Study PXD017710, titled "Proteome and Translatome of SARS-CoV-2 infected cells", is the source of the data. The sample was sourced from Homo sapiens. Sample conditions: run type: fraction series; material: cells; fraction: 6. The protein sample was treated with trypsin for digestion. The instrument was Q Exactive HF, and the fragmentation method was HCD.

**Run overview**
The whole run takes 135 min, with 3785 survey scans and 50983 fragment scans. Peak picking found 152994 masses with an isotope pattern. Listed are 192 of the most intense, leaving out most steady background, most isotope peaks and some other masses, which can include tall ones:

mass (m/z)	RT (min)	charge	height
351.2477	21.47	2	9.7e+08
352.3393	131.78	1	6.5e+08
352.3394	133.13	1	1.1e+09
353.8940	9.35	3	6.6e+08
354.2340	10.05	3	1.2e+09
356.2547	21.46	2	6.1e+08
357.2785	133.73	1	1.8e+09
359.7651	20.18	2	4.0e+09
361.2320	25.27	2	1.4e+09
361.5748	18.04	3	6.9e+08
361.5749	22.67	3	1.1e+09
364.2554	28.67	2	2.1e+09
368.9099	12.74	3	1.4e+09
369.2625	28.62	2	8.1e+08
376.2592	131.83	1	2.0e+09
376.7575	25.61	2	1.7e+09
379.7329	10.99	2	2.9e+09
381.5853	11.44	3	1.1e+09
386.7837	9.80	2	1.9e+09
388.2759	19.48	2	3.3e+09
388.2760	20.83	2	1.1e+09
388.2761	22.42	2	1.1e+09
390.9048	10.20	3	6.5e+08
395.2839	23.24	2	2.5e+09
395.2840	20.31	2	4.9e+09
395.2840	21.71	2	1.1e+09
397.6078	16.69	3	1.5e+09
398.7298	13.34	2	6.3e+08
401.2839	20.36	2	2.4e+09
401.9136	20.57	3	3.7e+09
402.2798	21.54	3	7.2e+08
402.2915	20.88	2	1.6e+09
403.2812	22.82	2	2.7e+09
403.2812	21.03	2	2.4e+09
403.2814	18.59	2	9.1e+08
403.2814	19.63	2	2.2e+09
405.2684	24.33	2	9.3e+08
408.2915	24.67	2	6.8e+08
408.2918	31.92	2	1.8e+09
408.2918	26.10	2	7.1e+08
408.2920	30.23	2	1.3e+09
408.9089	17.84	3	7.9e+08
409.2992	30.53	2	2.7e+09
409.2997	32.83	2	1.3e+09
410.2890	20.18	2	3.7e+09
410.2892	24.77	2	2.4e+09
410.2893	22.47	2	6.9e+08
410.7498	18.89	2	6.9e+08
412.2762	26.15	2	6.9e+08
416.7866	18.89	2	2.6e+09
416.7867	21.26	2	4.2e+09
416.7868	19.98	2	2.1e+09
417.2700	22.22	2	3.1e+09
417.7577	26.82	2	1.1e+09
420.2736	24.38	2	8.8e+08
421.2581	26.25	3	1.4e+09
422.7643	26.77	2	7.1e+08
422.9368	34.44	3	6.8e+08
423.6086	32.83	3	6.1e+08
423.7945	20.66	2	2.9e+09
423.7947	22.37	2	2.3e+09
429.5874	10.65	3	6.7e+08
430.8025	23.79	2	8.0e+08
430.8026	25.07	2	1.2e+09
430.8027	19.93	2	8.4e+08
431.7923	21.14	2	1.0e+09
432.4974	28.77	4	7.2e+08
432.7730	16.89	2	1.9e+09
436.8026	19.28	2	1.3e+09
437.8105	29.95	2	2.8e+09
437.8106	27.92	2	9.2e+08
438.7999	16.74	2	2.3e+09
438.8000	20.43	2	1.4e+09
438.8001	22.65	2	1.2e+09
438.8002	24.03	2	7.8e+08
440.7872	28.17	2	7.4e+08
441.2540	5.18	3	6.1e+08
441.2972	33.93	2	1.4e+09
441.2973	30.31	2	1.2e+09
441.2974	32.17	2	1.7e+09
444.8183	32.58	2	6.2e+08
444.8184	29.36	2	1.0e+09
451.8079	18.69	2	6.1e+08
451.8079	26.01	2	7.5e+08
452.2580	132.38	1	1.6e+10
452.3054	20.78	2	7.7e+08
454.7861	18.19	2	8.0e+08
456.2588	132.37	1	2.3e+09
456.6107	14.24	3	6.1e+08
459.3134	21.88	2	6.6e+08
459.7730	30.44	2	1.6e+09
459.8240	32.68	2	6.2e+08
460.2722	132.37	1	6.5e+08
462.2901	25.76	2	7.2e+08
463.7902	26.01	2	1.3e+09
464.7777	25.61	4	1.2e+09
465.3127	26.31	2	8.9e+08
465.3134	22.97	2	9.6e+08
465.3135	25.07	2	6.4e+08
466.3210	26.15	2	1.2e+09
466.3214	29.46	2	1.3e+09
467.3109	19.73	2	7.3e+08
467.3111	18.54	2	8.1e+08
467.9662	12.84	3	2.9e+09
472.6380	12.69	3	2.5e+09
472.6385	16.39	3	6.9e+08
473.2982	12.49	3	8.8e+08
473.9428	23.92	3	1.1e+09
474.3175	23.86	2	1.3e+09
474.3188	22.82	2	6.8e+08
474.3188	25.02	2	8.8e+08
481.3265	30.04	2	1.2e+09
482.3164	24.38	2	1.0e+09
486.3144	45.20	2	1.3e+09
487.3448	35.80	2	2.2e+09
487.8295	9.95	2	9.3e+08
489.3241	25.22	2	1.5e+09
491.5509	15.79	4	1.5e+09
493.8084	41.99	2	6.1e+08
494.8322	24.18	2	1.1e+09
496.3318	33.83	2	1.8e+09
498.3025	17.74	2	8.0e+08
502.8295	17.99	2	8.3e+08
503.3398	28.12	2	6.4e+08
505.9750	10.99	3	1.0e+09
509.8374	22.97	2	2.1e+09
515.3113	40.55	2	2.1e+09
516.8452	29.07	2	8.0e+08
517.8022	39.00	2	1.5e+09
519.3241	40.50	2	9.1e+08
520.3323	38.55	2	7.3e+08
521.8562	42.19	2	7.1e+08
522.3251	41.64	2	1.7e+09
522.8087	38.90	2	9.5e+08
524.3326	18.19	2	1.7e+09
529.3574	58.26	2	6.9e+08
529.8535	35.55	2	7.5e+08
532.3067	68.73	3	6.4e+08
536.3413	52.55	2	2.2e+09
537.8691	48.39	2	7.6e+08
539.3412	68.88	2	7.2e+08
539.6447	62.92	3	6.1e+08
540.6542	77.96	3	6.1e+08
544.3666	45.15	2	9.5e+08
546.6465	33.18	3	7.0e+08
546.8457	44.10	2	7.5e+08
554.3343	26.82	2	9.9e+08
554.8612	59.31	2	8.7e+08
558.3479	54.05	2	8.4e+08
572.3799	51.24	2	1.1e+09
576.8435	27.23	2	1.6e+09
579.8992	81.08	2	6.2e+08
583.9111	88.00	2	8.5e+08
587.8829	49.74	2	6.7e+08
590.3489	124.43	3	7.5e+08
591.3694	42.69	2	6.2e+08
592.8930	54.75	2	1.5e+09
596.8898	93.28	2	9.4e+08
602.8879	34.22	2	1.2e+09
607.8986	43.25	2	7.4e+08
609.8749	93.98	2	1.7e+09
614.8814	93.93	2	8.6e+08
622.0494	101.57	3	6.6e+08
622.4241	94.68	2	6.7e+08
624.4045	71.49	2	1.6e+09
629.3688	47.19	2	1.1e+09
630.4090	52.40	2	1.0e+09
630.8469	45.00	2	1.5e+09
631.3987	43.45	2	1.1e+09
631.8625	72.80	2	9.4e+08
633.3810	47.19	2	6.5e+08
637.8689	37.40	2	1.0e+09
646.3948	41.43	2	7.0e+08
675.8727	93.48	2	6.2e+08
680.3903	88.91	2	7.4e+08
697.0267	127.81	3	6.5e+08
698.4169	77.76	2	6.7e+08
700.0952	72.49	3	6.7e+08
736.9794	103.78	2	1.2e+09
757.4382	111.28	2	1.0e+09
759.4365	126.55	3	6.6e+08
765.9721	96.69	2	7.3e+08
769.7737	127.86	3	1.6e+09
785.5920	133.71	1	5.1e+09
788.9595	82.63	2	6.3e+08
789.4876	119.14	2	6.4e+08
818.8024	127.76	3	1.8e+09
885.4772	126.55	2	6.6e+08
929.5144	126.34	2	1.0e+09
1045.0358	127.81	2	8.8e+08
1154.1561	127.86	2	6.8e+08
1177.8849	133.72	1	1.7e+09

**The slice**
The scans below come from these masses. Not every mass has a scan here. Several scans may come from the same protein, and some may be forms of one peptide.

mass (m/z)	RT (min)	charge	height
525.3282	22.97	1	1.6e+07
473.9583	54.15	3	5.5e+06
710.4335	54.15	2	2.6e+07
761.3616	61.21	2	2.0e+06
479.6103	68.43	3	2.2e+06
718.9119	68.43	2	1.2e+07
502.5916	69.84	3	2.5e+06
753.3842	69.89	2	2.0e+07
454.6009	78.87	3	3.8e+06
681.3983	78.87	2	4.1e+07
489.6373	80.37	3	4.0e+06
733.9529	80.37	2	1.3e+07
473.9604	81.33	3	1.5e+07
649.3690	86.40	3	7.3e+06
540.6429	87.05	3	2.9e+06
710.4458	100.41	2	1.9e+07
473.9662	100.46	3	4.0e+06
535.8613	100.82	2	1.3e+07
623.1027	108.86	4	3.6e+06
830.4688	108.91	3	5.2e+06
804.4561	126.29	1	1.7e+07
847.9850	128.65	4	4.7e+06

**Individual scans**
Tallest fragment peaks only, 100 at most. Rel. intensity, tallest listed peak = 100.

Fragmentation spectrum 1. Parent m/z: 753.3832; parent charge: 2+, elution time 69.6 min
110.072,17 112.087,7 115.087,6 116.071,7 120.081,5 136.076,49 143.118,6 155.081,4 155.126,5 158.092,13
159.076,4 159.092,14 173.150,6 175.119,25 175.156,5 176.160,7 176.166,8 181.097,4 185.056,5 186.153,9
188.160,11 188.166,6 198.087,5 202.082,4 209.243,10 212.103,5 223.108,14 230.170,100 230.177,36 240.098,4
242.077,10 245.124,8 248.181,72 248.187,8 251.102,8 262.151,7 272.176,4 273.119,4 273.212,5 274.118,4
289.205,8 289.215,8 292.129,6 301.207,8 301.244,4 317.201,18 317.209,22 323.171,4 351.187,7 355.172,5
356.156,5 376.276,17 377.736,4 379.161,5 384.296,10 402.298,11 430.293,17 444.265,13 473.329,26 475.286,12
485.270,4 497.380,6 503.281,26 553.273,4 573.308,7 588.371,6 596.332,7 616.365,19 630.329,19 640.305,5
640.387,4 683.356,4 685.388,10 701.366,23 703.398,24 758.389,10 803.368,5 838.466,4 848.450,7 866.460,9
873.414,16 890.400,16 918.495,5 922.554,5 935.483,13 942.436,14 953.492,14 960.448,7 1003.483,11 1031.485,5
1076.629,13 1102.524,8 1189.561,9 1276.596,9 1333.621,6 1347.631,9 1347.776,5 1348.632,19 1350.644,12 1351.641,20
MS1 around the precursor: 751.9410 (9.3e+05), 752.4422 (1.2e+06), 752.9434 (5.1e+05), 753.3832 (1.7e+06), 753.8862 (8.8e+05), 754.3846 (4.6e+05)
Candidate: [TMT6plex]-SWLSYSYQSR
Posterior probability: 0.99
Source protein: Splicing factor 3B subunit 3 (SF3B3, Q15393)
Peak identities: y(1) at 175.119; y(2) at 262.151; y(4) at 553.273; y(5) at 640.305; y(6) at 803.368; y(7) at 890.400; y(8) at 1003.483; y(9) at 1189.561; b(1) at 317.201; b(2) at 503.281; b(3) at 616.365; b(4) at 703.398; b(5) at 866.460; b(6) at 953.492; y(1)-NH3 at 158.092; y(2)-NH3 at 245.124; b(2)-H2O at 485.270; b(4)-H2O at 685.388; b(5)-H2O at 848.450; b(6)-H2O at 935.483; a(1) at 289.205; a(2) at 475.286; a(3) at 588.371; a(5) at 838.466; internal SYQ at 379.161; Imm-R-NH3 at 112.087; Imm-Y at 136.076; Imm-W at 159.092; whole tag at 230.170

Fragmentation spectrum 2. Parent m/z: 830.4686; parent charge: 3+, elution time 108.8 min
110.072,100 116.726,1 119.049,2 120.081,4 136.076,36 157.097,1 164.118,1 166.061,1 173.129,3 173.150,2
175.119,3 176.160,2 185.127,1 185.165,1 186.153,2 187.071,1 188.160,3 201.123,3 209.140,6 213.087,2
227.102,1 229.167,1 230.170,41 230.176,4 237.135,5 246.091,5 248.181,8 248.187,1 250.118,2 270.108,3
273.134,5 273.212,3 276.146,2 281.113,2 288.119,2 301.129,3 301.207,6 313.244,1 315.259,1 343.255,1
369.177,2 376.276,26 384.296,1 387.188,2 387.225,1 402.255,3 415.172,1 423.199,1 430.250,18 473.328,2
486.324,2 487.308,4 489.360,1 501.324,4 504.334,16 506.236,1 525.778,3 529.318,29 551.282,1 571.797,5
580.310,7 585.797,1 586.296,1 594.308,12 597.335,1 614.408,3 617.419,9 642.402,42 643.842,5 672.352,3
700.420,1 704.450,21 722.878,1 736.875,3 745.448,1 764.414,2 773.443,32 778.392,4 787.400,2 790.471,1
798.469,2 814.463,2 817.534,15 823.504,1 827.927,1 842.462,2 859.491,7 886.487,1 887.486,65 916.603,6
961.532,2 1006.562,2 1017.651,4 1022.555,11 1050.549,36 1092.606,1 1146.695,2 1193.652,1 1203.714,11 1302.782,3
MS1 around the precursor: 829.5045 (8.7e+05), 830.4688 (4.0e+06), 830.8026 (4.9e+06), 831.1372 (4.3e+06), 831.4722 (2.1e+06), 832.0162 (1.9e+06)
Candidate: [TMT6plex]-AEVIMNYHVGETVLSLQK[TMT6plex]
Posterior probability: 0.99
Source protein: Splicing factor 3B subunit 3 (SF3B3, Q15393)
Peak identities: y(1) at 376.276; y(2) at 504.334; y(3) at 617.419; y(4) at 704.450; y(5) at 817.534; y(6) at 916.603; y(7) at 1017.651; y(8) at 1146.695; y(9) at 1203.714; y(10) at 1302.782; b(1) at 301.207; b(2) at 430.250; b(3) at 529.318; b(4) at 642.402; b(5) at 773.443; b(6) at 887.486; b(7) at 1050.549; b(8)++ at 594.308; b(9)++ at 643.842; b(10)++ at 672.352; b(11)++ at 736.875; b(12)++ at 787.400; y(2)-H2O at 486.324; y(2)-NH3 at 487.308; b(8)-NH3++ at 585.797; b(12)-H2O++ at 778.392; b(13)-H2O++ at 827.927; a(1) at 273.212; a(2) at 402.255; a(3) at 501.324; a(4) at 614.408; a(5) at 745.448; a(6) at 859.491; a(7) at 1022.555; internal VG at 157.097; internal TV-CO at 173.129; internal GE at 187.071; internal TV at 201.123; internal HV-CO at 209.140; internal HV at 237.135; internal MN at 246.091; internal GET-H2O at 270.108; internal YH-CO at 273.134; internal GET at 288.119; internal YH at 301.129; internal VGET at 387.188; internal NYH at 415.172; internal HVGE at 423.199; Imm-H at 110.072; Imm-Y at 136.076; whole tag at 230.170; b(8)-NH3++ 13C at 586.296

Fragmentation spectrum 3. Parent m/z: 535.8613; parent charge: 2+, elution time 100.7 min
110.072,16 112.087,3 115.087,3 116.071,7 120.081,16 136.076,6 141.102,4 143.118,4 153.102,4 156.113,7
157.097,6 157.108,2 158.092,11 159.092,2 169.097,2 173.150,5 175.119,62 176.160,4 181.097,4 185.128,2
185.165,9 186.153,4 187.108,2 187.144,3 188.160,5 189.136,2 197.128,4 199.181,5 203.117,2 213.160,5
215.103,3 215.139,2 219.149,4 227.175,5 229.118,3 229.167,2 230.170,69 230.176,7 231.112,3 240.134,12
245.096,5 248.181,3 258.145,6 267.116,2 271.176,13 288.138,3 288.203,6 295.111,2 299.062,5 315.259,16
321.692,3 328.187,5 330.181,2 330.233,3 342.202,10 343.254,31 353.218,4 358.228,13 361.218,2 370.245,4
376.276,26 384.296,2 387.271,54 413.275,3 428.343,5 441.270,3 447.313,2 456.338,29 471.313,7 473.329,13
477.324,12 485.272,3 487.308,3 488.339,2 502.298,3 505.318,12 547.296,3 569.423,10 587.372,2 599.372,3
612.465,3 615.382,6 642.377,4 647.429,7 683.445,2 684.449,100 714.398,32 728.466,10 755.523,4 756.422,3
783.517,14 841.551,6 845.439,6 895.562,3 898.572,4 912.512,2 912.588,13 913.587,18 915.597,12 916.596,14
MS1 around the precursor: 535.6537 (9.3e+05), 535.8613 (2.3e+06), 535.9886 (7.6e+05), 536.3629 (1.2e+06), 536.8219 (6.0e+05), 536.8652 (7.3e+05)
Candidate: [TMT6plex]-LIIDVIR
Posterior probability: 0.99
Source protein: Ras GTPase-activating-like protein IQGAP2 (IQGAP2, Q13576)
Peak identities: y(1) at 175.119; y(2) at 288.203; y(3) at 387.271; y(4) at 502.298; y(5) at 615.382; y(6) at 728.466; b(1) at 343.254; b(2) at 456.338; b(3) at 569.423; b(4) at 684.449; b(5) at 783.517; y(1)-H2O at 157.108; y(1)-NH3 at 158.092; y(2)-NH3 at 271.176; y(3)-NH3 at 370.245; y(4)-NH3 at 485.272; a(1) at 315.259; a(2) at 428.343; a(5) at 755.523; internal VI-CO at 185.165; internal DV-CO at 187.108; internal II-CO at 199.181; internal VI at 213.160; internal DV at 215.103; internal II at 227.175; internal ID at 229.118; internal IDV at 328.187; internal IID at 342.202; internal IIDV at 441.270; Imm-R-NH3 at 112.087; whole tag at 230.170

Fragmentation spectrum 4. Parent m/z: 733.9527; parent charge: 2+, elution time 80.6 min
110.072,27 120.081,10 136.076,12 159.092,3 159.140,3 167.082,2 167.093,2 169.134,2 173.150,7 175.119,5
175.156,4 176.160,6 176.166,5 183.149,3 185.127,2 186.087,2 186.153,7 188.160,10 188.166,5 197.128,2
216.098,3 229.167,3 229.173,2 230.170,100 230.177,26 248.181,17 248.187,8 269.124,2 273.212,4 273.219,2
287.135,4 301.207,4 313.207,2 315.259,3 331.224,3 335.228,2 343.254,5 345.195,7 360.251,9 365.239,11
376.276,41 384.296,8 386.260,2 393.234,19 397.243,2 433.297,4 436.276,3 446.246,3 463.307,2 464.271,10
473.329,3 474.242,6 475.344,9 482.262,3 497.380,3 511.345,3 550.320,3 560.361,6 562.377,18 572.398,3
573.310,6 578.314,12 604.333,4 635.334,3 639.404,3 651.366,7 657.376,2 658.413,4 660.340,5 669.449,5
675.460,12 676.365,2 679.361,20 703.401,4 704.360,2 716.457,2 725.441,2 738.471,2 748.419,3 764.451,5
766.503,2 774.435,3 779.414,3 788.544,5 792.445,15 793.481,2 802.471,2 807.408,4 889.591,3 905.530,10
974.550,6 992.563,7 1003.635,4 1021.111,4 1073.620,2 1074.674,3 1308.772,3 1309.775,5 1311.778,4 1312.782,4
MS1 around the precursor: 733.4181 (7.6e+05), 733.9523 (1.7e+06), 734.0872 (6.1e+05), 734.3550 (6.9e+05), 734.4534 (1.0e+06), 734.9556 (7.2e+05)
Candidate: [TMT6plex]-YANTLLSVK[TMT6plex]
Posterior probability: 0.99
Source protein: Ras GTPase-activating-like protein IQGAP2 (IQGAP2, Q13576)
Peak identities: y(1) at 376.276; y(2) at 475.344; y(3) at 562.377; y(4) at 675.460; y(5) at 788.544; y(6) at 889.591; y(7) at 1003.635; y(8) at 1074.674; b(1) at 393.234; b(2) at 464.271; b(3) at 578.314; b(4) at 679.361; b(5) at 792.445; b(6) at 905.530; b(7) at 992.563; y(5)-NH3++ at 386.260; b(5)-H2O at 774.435; b(7)-H2O at 974.550; b(8)-H2O at 1073.620; a(1) at 365.239; a(2) at 436.276; a(3) at 550.320; a(4) at 651.366; a(5) at 764.451; precursor-NH3++ at 725.441; internal ANT-H2O at 269.124; internal ANT at 287.135; Imm-Y at 136.076; whole tag at 230.170

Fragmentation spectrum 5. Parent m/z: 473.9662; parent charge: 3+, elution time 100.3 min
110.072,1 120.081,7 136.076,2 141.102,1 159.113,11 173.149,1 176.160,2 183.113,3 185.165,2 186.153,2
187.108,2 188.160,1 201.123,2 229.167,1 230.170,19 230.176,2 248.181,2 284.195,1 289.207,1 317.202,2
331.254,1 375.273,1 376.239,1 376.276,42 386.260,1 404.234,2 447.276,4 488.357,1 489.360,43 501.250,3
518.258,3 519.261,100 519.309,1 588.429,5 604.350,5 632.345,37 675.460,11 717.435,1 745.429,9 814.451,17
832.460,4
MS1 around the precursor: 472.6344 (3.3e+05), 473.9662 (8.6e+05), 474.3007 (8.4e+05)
Candidate: [TMT6plex]-SSDILSVLK[TMT6plex]
Posterior probability: 0.99
Source protein: Ras GTPase-activating-like protein IQGAP2 (IQGAP2, Q13576)
Peak identities: y(1) at 376.276; y(2) at 489.360; y(3) at 588.429; y(4) at 675.460; b(1) at 317.202; b(2) at 404.234; b(3) at 519.261; b(4) at 632.345; b(5) at 745.429; b(6) at 832.460; y(5)-NH3++ at 386.260; b(3)-H2O at 501.250; b(6)-H2O at 814.451; a(1) at 289.207; a(2) at 376.239; a(4) at 604.350; a(5) at 717.435; internal SV-CO at 159.113; internal LS-H2O at 183.113; internal SV at 187.108; internal LS at 201.123; whole tag at 230.170

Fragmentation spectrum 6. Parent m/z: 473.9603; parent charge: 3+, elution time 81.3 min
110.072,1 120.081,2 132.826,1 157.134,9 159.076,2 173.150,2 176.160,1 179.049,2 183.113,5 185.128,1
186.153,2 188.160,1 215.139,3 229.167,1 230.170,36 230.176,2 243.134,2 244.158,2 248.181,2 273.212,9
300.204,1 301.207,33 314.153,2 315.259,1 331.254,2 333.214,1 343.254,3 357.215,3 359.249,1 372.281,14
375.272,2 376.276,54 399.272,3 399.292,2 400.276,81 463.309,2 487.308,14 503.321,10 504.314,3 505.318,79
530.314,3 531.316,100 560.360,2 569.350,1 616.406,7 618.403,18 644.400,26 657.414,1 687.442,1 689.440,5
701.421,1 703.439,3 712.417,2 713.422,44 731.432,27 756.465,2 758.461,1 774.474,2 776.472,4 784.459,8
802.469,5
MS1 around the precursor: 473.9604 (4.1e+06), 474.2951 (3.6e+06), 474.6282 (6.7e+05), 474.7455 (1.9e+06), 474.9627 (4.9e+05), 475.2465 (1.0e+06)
Candidate: [TMT6plex]-AVMISAIEK[TMT6plex]
Posterior probability: 0.99
Source protein: Splicing factor 3B subunit 3 (SF3B3, Q15393)
Peak identities: y(1) at 376.276; y(2) at 505.318; y(3) at 618.403; y(4) at 689.440; y(5) at 776.472; b(1) at 301.207; b(2) at 400.276; b(3) at 531.316; b(4) at 644.400; b(5) at 731.432; b(6) at 802.469; y(1)-NH3 at 359.249; y(2)-H2O at 487.308; y(2)-H2O++ at 244.158; y(5)-H2O at 758.461; b(5)-H2O at 713.422; b(6)-H2O at 784.459; a(1) at 273.212; a(2) at 372.281; a(3) at 503.321; a(4) at 616.406; a(5) at 703.439; a(6) at 774.474; internal AI-CO at 157.134; internal SA at 159.076; internal AI at 185.128; internal IE-CO at 215.139; internal IE at 243.134; whole tag at 230.170

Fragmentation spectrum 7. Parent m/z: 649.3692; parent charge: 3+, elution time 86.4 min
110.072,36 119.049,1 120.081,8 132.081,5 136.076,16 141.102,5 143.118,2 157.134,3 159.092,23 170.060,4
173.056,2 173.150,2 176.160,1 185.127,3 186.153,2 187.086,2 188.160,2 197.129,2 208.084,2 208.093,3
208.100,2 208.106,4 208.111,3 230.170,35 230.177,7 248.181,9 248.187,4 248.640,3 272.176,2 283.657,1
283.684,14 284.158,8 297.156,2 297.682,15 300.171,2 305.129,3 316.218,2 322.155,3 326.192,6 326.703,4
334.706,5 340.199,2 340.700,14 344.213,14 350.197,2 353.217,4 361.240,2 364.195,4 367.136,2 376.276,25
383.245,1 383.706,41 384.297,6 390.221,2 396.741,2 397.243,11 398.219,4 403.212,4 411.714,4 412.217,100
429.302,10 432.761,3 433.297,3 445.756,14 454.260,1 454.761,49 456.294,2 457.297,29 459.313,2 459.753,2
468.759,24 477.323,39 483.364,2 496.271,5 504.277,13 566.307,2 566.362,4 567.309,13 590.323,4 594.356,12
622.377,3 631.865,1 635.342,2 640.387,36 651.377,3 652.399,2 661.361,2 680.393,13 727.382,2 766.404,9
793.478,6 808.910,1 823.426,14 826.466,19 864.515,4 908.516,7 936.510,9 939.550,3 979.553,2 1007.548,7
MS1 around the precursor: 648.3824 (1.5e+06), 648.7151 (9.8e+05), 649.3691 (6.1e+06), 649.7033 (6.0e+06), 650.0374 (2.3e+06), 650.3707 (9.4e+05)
Candidate: [TMT6plex]-NLHGDGLAIWYTK[TMT6plex]
Posterior probability: 0.99
Source protein: VIP36-like protein (LMAN2L, Q9H0V9)
Peak identities: y(1) at 376.276; y(2) at 477.323; y(3) at 640.387; y(4) at 826.466; y(5) at 939.550; b(1) at 344.213; b(2) at 457.297; b(3) at 594.356; b(3)++ at 297.682; b(4) at 651.377; b(4)++ at 326.192; b(5) at 766.404; b(5)++ at 383.706; b(6) at 823.426; b(6)++ at 412.217; b(7) at 936.510; b(7)++ at 468.759; b(8) at 1007.548; b(8)++ at 504.277; y(2)-H2O at 459.313; y(3)-H2O at 622.377; b(6)-H2O++ at 403.212; b(7)-H2O++ at 459.753; a(1) at 316.218; a(2) at 429.302; a(3) at 566.362; a(7) at 908.516; a(8) at 979.553; internal LA-CO at 157.134; internal GD at 173.056; internal LA at 185.127; internal IW-CO at 272.176; internal IW at 300.171; internal HGDG at 367.136; Imm-H at 110.072; Imm-Y at 136.076; Imm-W at 159.092; whole tag at 230.170

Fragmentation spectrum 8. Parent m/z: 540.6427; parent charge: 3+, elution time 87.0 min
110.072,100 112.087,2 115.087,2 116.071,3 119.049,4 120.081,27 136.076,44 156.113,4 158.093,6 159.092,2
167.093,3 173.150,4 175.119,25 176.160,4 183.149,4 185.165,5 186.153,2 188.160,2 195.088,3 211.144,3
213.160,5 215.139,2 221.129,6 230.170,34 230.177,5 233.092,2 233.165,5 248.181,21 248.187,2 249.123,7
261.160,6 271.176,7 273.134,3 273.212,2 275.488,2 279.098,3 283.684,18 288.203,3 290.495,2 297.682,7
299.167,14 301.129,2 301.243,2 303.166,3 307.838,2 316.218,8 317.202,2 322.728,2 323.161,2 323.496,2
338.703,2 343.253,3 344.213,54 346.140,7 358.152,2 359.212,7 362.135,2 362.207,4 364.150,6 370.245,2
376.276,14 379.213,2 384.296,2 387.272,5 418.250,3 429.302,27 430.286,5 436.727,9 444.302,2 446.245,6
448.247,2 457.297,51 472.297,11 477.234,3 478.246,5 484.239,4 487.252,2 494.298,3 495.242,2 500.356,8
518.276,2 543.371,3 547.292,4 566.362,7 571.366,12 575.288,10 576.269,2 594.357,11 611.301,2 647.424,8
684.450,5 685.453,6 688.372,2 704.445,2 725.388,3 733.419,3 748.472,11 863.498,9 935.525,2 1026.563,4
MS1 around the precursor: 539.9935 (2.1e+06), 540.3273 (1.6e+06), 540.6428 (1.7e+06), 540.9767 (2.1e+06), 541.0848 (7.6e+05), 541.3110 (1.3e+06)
Candidate: [TMT6plex]-NLHYDTFLVIR
Posterior probability: 0.99
Source protein: VIP36-like protein (LMAN2L, Q9H0V9)
Peak identities: y(1) at 175.119; y(2) at 288.203; y(3) at 387.272; y(4) at 500.356; y(5) at 647.424; y(6) at 748.472; y(7) at 863.498; y(8) at 1026.563; b(1) at 344.213; b(2) at 457.297; b(3) at 594.357; b(3)++ at 297.682; b(4)++ at 379.213; b(5)++ at 436.727; b(6)++ at 487.252; y(1)-NH3 at 158.093; y(2)-NH3 at 271.176; y(3)-NH3 at 370.245; b(6)-H2O++ at 478.246; a(1) at 316.218; a(2) at 429.302; a(3) at 566.362; internal LV-CO at 185.165; internal LV at 213.160; internal TF-CO at 221.129; internal FL-CO at 233.165; internal TF at 249.123; internal FL at 261.160; internal HY-CO at 273.134; internal YD at 279.098; internal HY at 301.129; internal DTF-H2O at 346.140; internal TFL at 362.207; internal DTF at 364.150; internal DTFL at 477.234; Imm-H at 110.072; Imm-R-NH3 at 112.087; Imm-F at 120.081; Imm-Y at 136.076; whole tag at 230.170

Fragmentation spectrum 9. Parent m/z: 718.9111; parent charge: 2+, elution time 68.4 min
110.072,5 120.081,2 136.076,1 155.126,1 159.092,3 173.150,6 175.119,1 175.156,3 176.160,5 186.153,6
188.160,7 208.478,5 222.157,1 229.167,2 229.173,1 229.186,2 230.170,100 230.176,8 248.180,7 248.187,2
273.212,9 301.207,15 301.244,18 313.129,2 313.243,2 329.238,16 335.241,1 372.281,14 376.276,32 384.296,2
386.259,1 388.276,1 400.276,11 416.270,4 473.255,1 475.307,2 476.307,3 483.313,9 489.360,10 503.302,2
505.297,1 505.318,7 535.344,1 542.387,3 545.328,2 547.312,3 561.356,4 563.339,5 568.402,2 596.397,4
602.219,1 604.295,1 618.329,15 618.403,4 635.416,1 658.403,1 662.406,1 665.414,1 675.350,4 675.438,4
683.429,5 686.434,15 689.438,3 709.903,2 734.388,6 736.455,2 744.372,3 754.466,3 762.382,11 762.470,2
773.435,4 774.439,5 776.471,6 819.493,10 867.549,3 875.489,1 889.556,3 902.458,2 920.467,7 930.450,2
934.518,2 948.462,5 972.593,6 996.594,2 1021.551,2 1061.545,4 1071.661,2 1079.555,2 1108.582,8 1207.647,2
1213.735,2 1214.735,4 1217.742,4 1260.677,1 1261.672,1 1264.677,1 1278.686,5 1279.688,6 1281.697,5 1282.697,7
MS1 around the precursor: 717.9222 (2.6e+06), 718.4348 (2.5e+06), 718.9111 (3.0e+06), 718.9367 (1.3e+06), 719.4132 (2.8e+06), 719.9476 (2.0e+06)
Candidate: [TMT6plex]-VSSDGSWLK[TMT6plex]
Posterior probability: 0.99
Source protein: Ras GTPase-activating-like protein IQGAP2 (IQGAP2, Q13576)
Peak identities: y(1) at 376.276; y(2) at 489.360; y(3) at 675.438; y(4) at 762.470; y(5) at 819.493; y(6) at 934.518; y(7) at 1021.551; y(8) at 1108.582; b(1) at 329.238; b(2) at 416.270; b(3) at 503.302; b(4) at 618.329; b(5) at 675.350; b(6) at 762.382; b(7) at 948.462; b(8) at 1061.545; b(6)-H2O at 744.372; b(7)-H2O at 930.450; a(1) at 301.244; a(2) at 388.276; a(3) at 475.307; a(6) at 734.388; a(7) at 920.467; precursor-H2O++ at 709.903; Imm-W at 159.092; whole tag at 230.170

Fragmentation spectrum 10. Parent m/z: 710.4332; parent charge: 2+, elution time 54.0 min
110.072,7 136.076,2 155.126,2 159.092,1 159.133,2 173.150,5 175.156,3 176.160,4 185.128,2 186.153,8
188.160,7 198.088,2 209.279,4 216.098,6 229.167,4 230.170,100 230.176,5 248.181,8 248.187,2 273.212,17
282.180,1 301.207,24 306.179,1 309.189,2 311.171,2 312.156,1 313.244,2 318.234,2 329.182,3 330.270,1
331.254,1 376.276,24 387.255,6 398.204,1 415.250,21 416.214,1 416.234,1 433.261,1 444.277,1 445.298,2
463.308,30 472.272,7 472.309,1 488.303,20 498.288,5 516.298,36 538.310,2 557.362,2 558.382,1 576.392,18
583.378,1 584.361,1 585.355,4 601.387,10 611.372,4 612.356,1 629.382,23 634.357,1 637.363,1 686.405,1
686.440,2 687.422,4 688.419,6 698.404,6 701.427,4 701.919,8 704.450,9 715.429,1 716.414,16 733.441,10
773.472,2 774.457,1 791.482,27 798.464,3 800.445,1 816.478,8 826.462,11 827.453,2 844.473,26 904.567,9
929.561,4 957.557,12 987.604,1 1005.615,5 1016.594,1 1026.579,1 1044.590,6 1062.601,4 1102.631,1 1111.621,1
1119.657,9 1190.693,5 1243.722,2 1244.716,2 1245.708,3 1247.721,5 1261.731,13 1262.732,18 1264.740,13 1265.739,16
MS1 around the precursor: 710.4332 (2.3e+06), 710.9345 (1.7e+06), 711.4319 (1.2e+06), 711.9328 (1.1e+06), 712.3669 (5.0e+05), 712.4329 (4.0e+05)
Candidate: [TMT6plex]-ANTLSQLSK[TMT6plex]
Posterior probability: 0.99
Source protein: Ras GTPase-activating-like protein IQGAP2 (IQGAP2, Q13576)
Peak identities: y(1) at 376.276; y(2) at 463.308; y(3) at 576.392; y(4) at 704.450; y(5) at 791.482; y(6) at 904.567; y(7) at 1005.615; y(8) at 1119.657; b(1) at 301.207; b(2) at 415.250; b(3) at 516.298; b(4) at 629.382; b(5) at 716.414; b(6) at 844.473; b(7) at 957.557; b(8) at 1044.590; y(2)-H2O at 445.298; y(3)-H2O at 558.382; y(4)-H2O at 686.440; y(4)-NH3 at 687.422; y(5)-H2O at 773.472; y(5)-NH3 at 774.457; y(6)-NH3++ at 444.277; y(7)-H2O at 987.604; y(8)-NH3 at 1102.631; b(3)-H2O at 498.288; b(4)-H2O at 611.372; b(4)-NH3 at 612.356; b(5)-H2O at 698.404; b(6)-H2O at 826.462; b(6)-NH3 at 827.453; b(8)-H2O at 1026.579; a(1) at 273.212; a(2) at 387.255; a(3) at 488.303; a(4) at 601.387; a(5) at 688.419; a(6) at 816.478; a(7) at 929.561; a(8) at 1016.594; precursor-H2O++ at 701.427; precursor-NH3++ at 701.919; internal NT-H2O at 198.088; internal NT at 216.098; internal NTL-H2O at 311.171; internal NTL at 329.182; internal NTLS at 416.214; whole tag at 230.170

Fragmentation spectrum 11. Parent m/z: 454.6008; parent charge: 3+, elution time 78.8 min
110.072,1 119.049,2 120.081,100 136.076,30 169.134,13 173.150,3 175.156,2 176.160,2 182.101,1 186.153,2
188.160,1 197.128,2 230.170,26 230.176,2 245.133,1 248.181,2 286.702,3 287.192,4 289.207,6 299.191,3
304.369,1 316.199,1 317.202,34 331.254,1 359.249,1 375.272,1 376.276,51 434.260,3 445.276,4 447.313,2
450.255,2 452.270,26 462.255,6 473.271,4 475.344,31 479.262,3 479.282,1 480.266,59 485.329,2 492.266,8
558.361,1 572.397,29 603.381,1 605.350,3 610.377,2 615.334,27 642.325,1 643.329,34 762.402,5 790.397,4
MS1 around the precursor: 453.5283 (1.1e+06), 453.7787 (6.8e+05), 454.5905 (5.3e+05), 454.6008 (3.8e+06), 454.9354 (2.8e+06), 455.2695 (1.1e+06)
Candidate: [TMT6plex]-SYYFPVK[TMT6plex]
Posterior probability: 0.99
Source protein: Splicing factor 3B subunit 3 (SF3B3, Q15393)
Peak identities: y(1) at 376.276; y(2) at 475.344; y(3) at 572.397; y(3)++ at 286.702; b(1) at 317.202; b(2) at 480.266; b(3) at 643.329; b(4) at 790.397; y(1)-NH3 at 359.249; b(2)-H2O at 462.255; a(1) at 289.207; a(2) at 452.270; a(3) at 615.334; a(4) at 762.402; internal PV-CO at 169.134; internal PV at 197.128; Imm-F at 120.081; Imm-Y at 136.076; whole tag at 230.170

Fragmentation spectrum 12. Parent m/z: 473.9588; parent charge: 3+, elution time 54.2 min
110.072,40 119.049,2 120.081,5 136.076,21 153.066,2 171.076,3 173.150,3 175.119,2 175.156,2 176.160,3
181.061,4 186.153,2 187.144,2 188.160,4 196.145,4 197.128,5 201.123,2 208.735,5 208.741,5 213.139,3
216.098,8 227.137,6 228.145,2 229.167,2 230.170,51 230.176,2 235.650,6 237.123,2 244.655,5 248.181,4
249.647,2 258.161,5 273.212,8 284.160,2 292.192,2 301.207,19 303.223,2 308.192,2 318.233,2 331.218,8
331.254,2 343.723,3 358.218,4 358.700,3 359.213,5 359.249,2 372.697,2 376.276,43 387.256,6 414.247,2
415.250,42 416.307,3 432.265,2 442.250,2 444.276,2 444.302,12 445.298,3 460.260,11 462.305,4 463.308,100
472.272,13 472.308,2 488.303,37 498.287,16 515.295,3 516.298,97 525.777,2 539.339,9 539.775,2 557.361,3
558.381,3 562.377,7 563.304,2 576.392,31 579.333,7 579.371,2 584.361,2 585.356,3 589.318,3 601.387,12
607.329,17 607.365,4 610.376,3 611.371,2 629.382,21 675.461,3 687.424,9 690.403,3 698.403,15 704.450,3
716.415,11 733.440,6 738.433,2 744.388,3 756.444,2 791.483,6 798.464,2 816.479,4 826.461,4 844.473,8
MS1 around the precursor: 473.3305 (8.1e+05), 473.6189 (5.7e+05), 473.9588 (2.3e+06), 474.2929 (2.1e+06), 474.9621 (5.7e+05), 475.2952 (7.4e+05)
Same neutral mass as scan 10, in a different charge state and at about the same time. The peaks in common include that scan's b(4), b(5), b(6), y(1), y(2), y(3), y(4) and y(5).
Candidate: [TMT6plex]-ANTLSQLSK[TMT6plex]
Posterior probability: 0.99
Source protein: Ras GTPase-activating-like protein IQGAP2 (IQGAP2, Q13576)
Peak identities: y(1) at 376.276; y(2) at 463.308; y(3) at 576.392; y(4) at 704.450; y(5) at 791.483; b(1) at 301.207; b(2) at 415.250; b(3) at 516.298; b(4) at 629.382; b(5) at 716.415; b(6) at 844.473; y(1)-NH3 at 359.249; y(2)-H2O at 445.298; y(3)-H2O at 558.381; y(4)-NH3 at 687.424; y(4)-H2O++ at 343.723; y(6)-NH3++ at 444.276; b(3)-H2O at 498.287; b(4)-H2O at 611.371; b(5)-H2O at 698.403; b(6)-H2O at 826.461; a(1) at 273.212; a(2) at 387.256; a(3) at 488.303; a(4) at 601.387; a(6) at 816.479; internal LS at 201.123; internal NT at 216.098; whole tag at 230.170

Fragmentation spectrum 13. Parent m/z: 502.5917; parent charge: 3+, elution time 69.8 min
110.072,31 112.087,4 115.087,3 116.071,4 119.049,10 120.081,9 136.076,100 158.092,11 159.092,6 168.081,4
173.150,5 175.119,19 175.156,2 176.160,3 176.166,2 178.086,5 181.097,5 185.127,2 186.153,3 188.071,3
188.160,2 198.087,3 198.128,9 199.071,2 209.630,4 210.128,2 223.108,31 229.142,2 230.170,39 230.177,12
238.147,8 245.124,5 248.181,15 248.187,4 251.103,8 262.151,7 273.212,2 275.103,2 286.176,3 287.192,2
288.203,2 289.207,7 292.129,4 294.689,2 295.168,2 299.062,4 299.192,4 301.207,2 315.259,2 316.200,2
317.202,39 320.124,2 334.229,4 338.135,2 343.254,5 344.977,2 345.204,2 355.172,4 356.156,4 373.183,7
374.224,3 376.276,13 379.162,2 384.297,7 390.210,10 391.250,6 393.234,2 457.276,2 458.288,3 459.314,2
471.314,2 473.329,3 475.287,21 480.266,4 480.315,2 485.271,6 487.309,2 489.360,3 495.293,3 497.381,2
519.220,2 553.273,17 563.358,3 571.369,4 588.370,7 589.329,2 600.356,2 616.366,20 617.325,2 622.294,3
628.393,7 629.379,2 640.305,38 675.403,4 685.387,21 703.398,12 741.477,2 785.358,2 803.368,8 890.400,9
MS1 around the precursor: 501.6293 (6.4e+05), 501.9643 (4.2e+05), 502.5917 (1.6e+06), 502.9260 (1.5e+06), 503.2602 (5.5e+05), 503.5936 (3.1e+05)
The same neutral mass as scan 1, in a different charge state and at about the same time. The peaks in common include that scan's b(3), b(4), y(1), y(2), y(4), y(5), y(6) and y(7).
Candidate: [TMT6plex]-SWLSYSYQSR
Posterior probability: 0.99
Source protein: Splicing factor 3B subunit 3 (SF3B3, Q15393)
Peak identities: y(1) at 175.119; y(2) at 262.151; y(3) at 390.210; y(4) at 553.273; y(5) at 640.305; y(6) at 803.368; y(7) at 890.400; b(1) at 317.202; b(3) at 616.366; b(4) at 703.398; y(1)-NH3 at 158.092; y(2)-NH3 at 245.124; y(3)-NH3 at 373.183; y(5)-H2O at 622.294; y(6)-H2O at 785.358; b(2)-H2O at 485.271; b(4)-H2O at 685.387; a(1) at 289.207; a(2) at 475.287; a(3) at 588.370; a(4) at 675.403; internal SY-CO at 223.108; internal SY at 251.103; internal YQ at 292.129; internal SYS-H2O at 320.124; internal SYS at 338.135; internal SYQ at 379.162; Imm-R-NH3 at 112.087; Imm-Y at 136.076; Imm-W at 159.092; whole tag at 230.170

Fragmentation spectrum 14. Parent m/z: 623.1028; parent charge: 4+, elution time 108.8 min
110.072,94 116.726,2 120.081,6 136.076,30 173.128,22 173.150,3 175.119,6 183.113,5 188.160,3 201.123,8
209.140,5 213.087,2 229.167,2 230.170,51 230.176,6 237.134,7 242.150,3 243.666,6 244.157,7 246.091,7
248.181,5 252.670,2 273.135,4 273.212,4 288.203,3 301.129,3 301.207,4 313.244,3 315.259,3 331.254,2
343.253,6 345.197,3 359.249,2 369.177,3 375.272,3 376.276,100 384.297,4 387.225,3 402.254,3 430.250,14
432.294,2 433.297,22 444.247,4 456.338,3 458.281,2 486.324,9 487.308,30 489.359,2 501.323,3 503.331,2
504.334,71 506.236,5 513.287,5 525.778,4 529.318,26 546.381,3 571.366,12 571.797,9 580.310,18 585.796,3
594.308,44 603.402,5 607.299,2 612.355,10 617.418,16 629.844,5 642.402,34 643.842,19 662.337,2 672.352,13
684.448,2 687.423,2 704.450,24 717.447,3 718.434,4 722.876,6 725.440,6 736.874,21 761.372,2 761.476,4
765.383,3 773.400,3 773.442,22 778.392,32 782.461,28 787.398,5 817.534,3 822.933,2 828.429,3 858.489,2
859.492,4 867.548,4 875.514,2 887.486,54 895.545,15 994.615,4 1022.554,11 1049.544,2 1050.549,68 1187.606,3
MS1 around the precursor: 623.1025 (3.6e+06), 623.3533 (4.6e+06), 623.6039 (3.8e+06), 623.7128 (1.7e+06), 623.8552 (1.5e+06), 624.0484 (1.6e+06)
Same neutral mass as scan 2, at another charge and at about the same time. The peaks in common include that scan's b(10)++, b(11)++, b(12)++, y(1), y(2), y(3), y(4) and y(5).
Candidate: [TMT6plex]-AEVIMNYHVGETVLSLQK[TMT6plex]
Posterior probability: 0.99
Source protein: Splicing factor 3B subunit 3 (SF3B3, Q15393)
Peak identities: y(1) at 376.276; y(2) at 504.334; y(2)++ at 252.670; y(3) at 617.418; y(4) at 704.450; y(5) at 817.534; b(1) at 301.207; b(2) at 430.250; b(3) at 529.318; b(4) at 642.402; b(5) at 773.442; b(6) at 887.486; b(7) at 1050.549; b(8) at 1187.606; b(8)++ at 594.308; b(9)++ at 643.842; b(10)++ at 672.352; b(11)++ at 736.874; b(12)++ at 787.398; y(1)-NH3 at 359.249; y(2)-H2O at 486.324; y(2)-NH3 at 487.308; y(2)-NH3++ at 244.157; y(4)-NH3 at 687.423; b(8)-NH3++ at 585.796; b(12)-H2O++ at 778.392; a(1) at 273.212; a(2) at 402.254; a(3) at 501.323; a(6) at 859.492; a(7) at 1022.554; internal TV-CO at 173.128; internal TV-H2O at 183.113; internal TV at 201.123; internal HV-CO at 209.140; internal HV at 237.134; internal LQ at 242.150; internal MN at 246.091; internal YH-CO at 273.135; internal YH at 301.129; Imm-H at 110.072; Imm-Y at 136.076; whole tag at 230.170

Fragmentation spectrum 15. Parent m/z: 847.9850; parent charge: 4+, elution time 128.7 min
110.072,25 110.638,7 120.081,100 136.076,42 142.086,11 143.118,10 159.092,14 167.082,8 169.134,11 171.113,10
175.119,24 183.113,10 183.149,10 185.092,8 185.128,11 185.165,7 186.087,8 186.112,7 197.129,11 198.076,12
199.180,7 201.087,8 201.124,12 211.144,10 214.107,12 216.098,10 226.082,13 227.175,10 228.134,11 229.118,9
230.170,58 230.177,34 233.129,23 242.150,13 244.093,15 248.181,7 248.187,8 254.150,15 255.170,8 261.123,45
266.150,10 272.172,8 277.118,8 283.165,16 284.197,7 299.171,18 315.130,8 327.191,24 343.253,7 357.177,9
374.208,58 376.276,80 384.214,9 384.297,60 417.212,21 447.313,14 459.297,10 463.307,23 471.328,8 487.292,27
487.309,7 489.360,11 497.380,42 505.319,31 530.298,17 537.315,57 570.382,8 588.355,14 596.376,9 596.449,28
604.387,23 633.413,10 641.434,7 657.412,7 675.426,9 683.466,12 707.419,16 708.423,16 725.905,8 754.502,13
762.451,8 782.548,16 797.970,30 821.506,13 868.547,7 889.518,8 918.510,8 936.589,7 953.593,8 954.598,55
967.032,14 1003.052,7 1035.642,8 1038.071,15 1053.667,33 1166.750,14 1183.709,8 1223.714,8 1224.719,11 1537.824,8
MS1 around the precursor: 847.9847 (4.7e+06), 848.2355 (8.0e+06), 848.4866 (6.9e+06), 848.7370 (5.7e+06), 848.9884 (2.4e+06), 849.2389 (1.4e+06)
Candidate: [TMT6plex]-IGGILANELSVDEAALHAAVIAINEAVEK[TMT6plex]
Posterior probability: 0.90
Source protein: Ras GTPase-activating-like protein IQGAP2 (IQGAP2, Q13576)
Peak identities: y(1) at 376.276; y(2) at 505.319; y(3) at 604.387; y(4) at 675.426; y(6) at 918.510; y(15)++ at 889.518; b(1) at 343.253; b(4) at 570.382; b(5) at 683.466; b(6) at 754.502; b(7) at 868.547; b(17)++ at 967.032; b(19)++ at 1038.071; y(2)-H2O at 487.309; y(4)-H2O at 657.412; Imm-H at 110.072; whole tag at 230.170

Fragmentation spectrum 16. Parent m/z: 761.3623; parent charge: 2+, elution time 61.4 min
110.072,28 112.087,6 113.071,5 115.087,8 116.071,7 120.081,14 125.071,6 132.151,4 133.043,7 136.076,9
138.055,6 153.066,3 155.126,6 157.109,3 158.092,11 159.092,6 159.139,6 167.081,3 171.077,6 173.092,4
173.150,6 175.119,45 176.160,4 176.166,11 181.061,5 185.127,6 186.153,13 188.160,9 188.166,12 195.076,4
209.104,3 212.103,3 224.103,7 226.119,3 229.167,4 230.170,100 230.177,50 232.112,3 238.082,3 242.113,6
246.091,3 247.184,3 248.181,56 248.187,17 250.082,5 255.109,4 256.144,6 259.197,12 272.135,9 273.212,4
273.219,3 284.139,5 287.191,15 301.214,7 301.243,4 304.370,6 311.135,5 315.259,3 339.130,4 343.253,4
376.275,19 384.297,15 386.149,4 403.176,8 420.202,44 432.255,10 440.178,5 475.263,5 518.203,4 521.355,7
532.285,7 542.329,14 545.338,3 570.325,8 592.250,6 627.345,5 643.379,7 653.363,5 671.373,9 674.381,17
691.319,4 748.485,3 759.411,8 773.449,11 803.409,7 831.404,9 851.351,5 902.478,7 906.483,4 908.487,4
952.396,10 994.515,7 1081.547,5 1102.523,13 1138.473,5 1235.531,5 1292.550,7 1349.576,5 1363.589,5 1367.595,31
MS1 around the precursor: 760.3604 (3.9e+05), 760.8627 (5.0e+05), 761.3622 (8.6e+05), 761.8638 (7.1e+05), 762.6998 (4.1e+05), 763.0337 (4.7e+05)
Candidate: [TMT6plex]-GPWTC[Carbamidomethyl]VGDMNR
Posterior probability: 0.99
Source protein: Deoxyribonuclease-2-alpha (DNASE2, O00115)
Peak identities: y(1) at 175.119; y(3) at 420.202; y(5) at 592.250; y(6) at 691.319; y(7) at 851.351; y(8) at 952.396; y(9) at 1138.473; y(10) at 1235.531; b(1) at 287.191; b(3) at 570.325; b(4) at 671.373; b(5) at 831.404; b(8) at 1102.523; y(1)-H2O at 157.109; y(1)-NH3 at 158.092; y(2)-NH3 at 272.135; y(3)-NH3 at 403.176; y(4)-NH3 at 518.203; b(4)-H2O at 653.363; a(1) at 259.197; a(3) at 542.329; a(4) at 643.379; a(5) at 803.409; Imm-R-NH3 at 112.087; Imm-C(cam) at 133.043; Imm-W at 159.092; whole tag at 230.170

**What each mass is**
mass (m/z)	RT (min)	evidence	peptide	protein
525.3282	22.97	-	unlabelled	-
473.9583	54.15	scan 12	[TMT6plex]-ANTLSQLSK[TMT6plex]	IQGAP2
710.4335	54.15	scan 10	[TMT6plex]-ANTLSQLSK[TMT6plex]	IQGAP2
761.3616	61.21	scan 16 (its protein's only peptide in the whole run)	[TMT6plex]-GPWTC[Carbamidomethyl]VGDMNR	DNASE2 (rests on one peptide)
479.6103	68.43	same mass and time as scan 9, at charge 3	[TMT6plex]-VSSDGSWLK[TMT6plex]	IQGAP2
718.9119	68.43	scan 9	[TMT6plex]-VSSDGSWLK[TMT6plex]	IQGAP2
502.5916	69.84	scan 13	[TMT6plex]-SWLSYSYQSR	SF3B3
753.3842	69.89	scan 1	[TMT6plex]-SWLSYSYQSR	SF3B3
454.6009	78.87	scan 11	[TMT6plex]-SYYFPVK[TMT6plex]	SF3B3
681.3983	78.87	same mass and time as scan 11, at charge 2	[TMT6plex]-SYYFPVK[TMT6plex]	SF3B3
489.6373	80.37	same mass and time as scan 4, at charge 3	[TMT6plex]-YANTLLSVK[TMT6plex]	IQGAP2
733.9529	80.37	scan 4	[TMT6plex]-YANTLLSVK[TMT6plex]	IQGAP2
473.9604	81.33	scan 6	[TMT6plex]-AVMISAIEK[TMT6plex]	SF3B3
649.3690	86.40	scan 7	[TMT6plex]-NLHGDGLAIWYTK[TMT6plex]	LMAN2L
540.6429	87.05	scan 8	[TMT6plex]-NLHYDTFLVIR	LMAN2L
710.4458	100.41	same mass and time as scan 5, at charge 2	[TMT6plex]-SSDILSVLK[TMT6plex]	IQGAP2
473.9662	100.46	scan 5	[TMT6plex]-SSDILSVLK[TMT6plex]	IQGAP2
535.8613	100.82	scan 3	[TMT6plex]-LIIDVIR	IQGAP2
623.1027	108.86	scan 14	[TMT6plex]-AEVIMNYHVGETVLSLQK[TMT6plex]	SF3B3
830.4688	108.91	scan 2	[TMT6plex]-AEVIMNYHVGETVLSLQK[TMT6plex]	SF3B3
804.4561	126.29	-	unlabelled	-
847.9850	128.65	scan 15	[TMT6plex]-IGGILANELSVDEAALHAAVIAINEAVEK[TMT6plex]	IQGAP2

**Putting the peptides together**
- Scans 1, 2, 6, 11, 13 and 14: 4 peptides of Splicing factor 3B subunit 3 (SF3B3, Q15393). These scans cover residues 129-137, 719-728, 1089-1106 and 1165-1171 of its 1217 residues.
- Scans 3, 4, 5, 9, 10, 12 and 15: 6 peptides of Ras GTPase-activating-like protein IQGAP2 (IQGAP2, Q13576). These scans cover residues 199-227, 412-420, 554-562, 594-602, 1267-1275 and 1306-1312 of its 1575 residues.
- Scans 7 and 8: 2 peptides of VIP36-like protein (LMAN2L, Q9H0V9). These scans cover residues 124-136 and 206-216 of its 348 residues.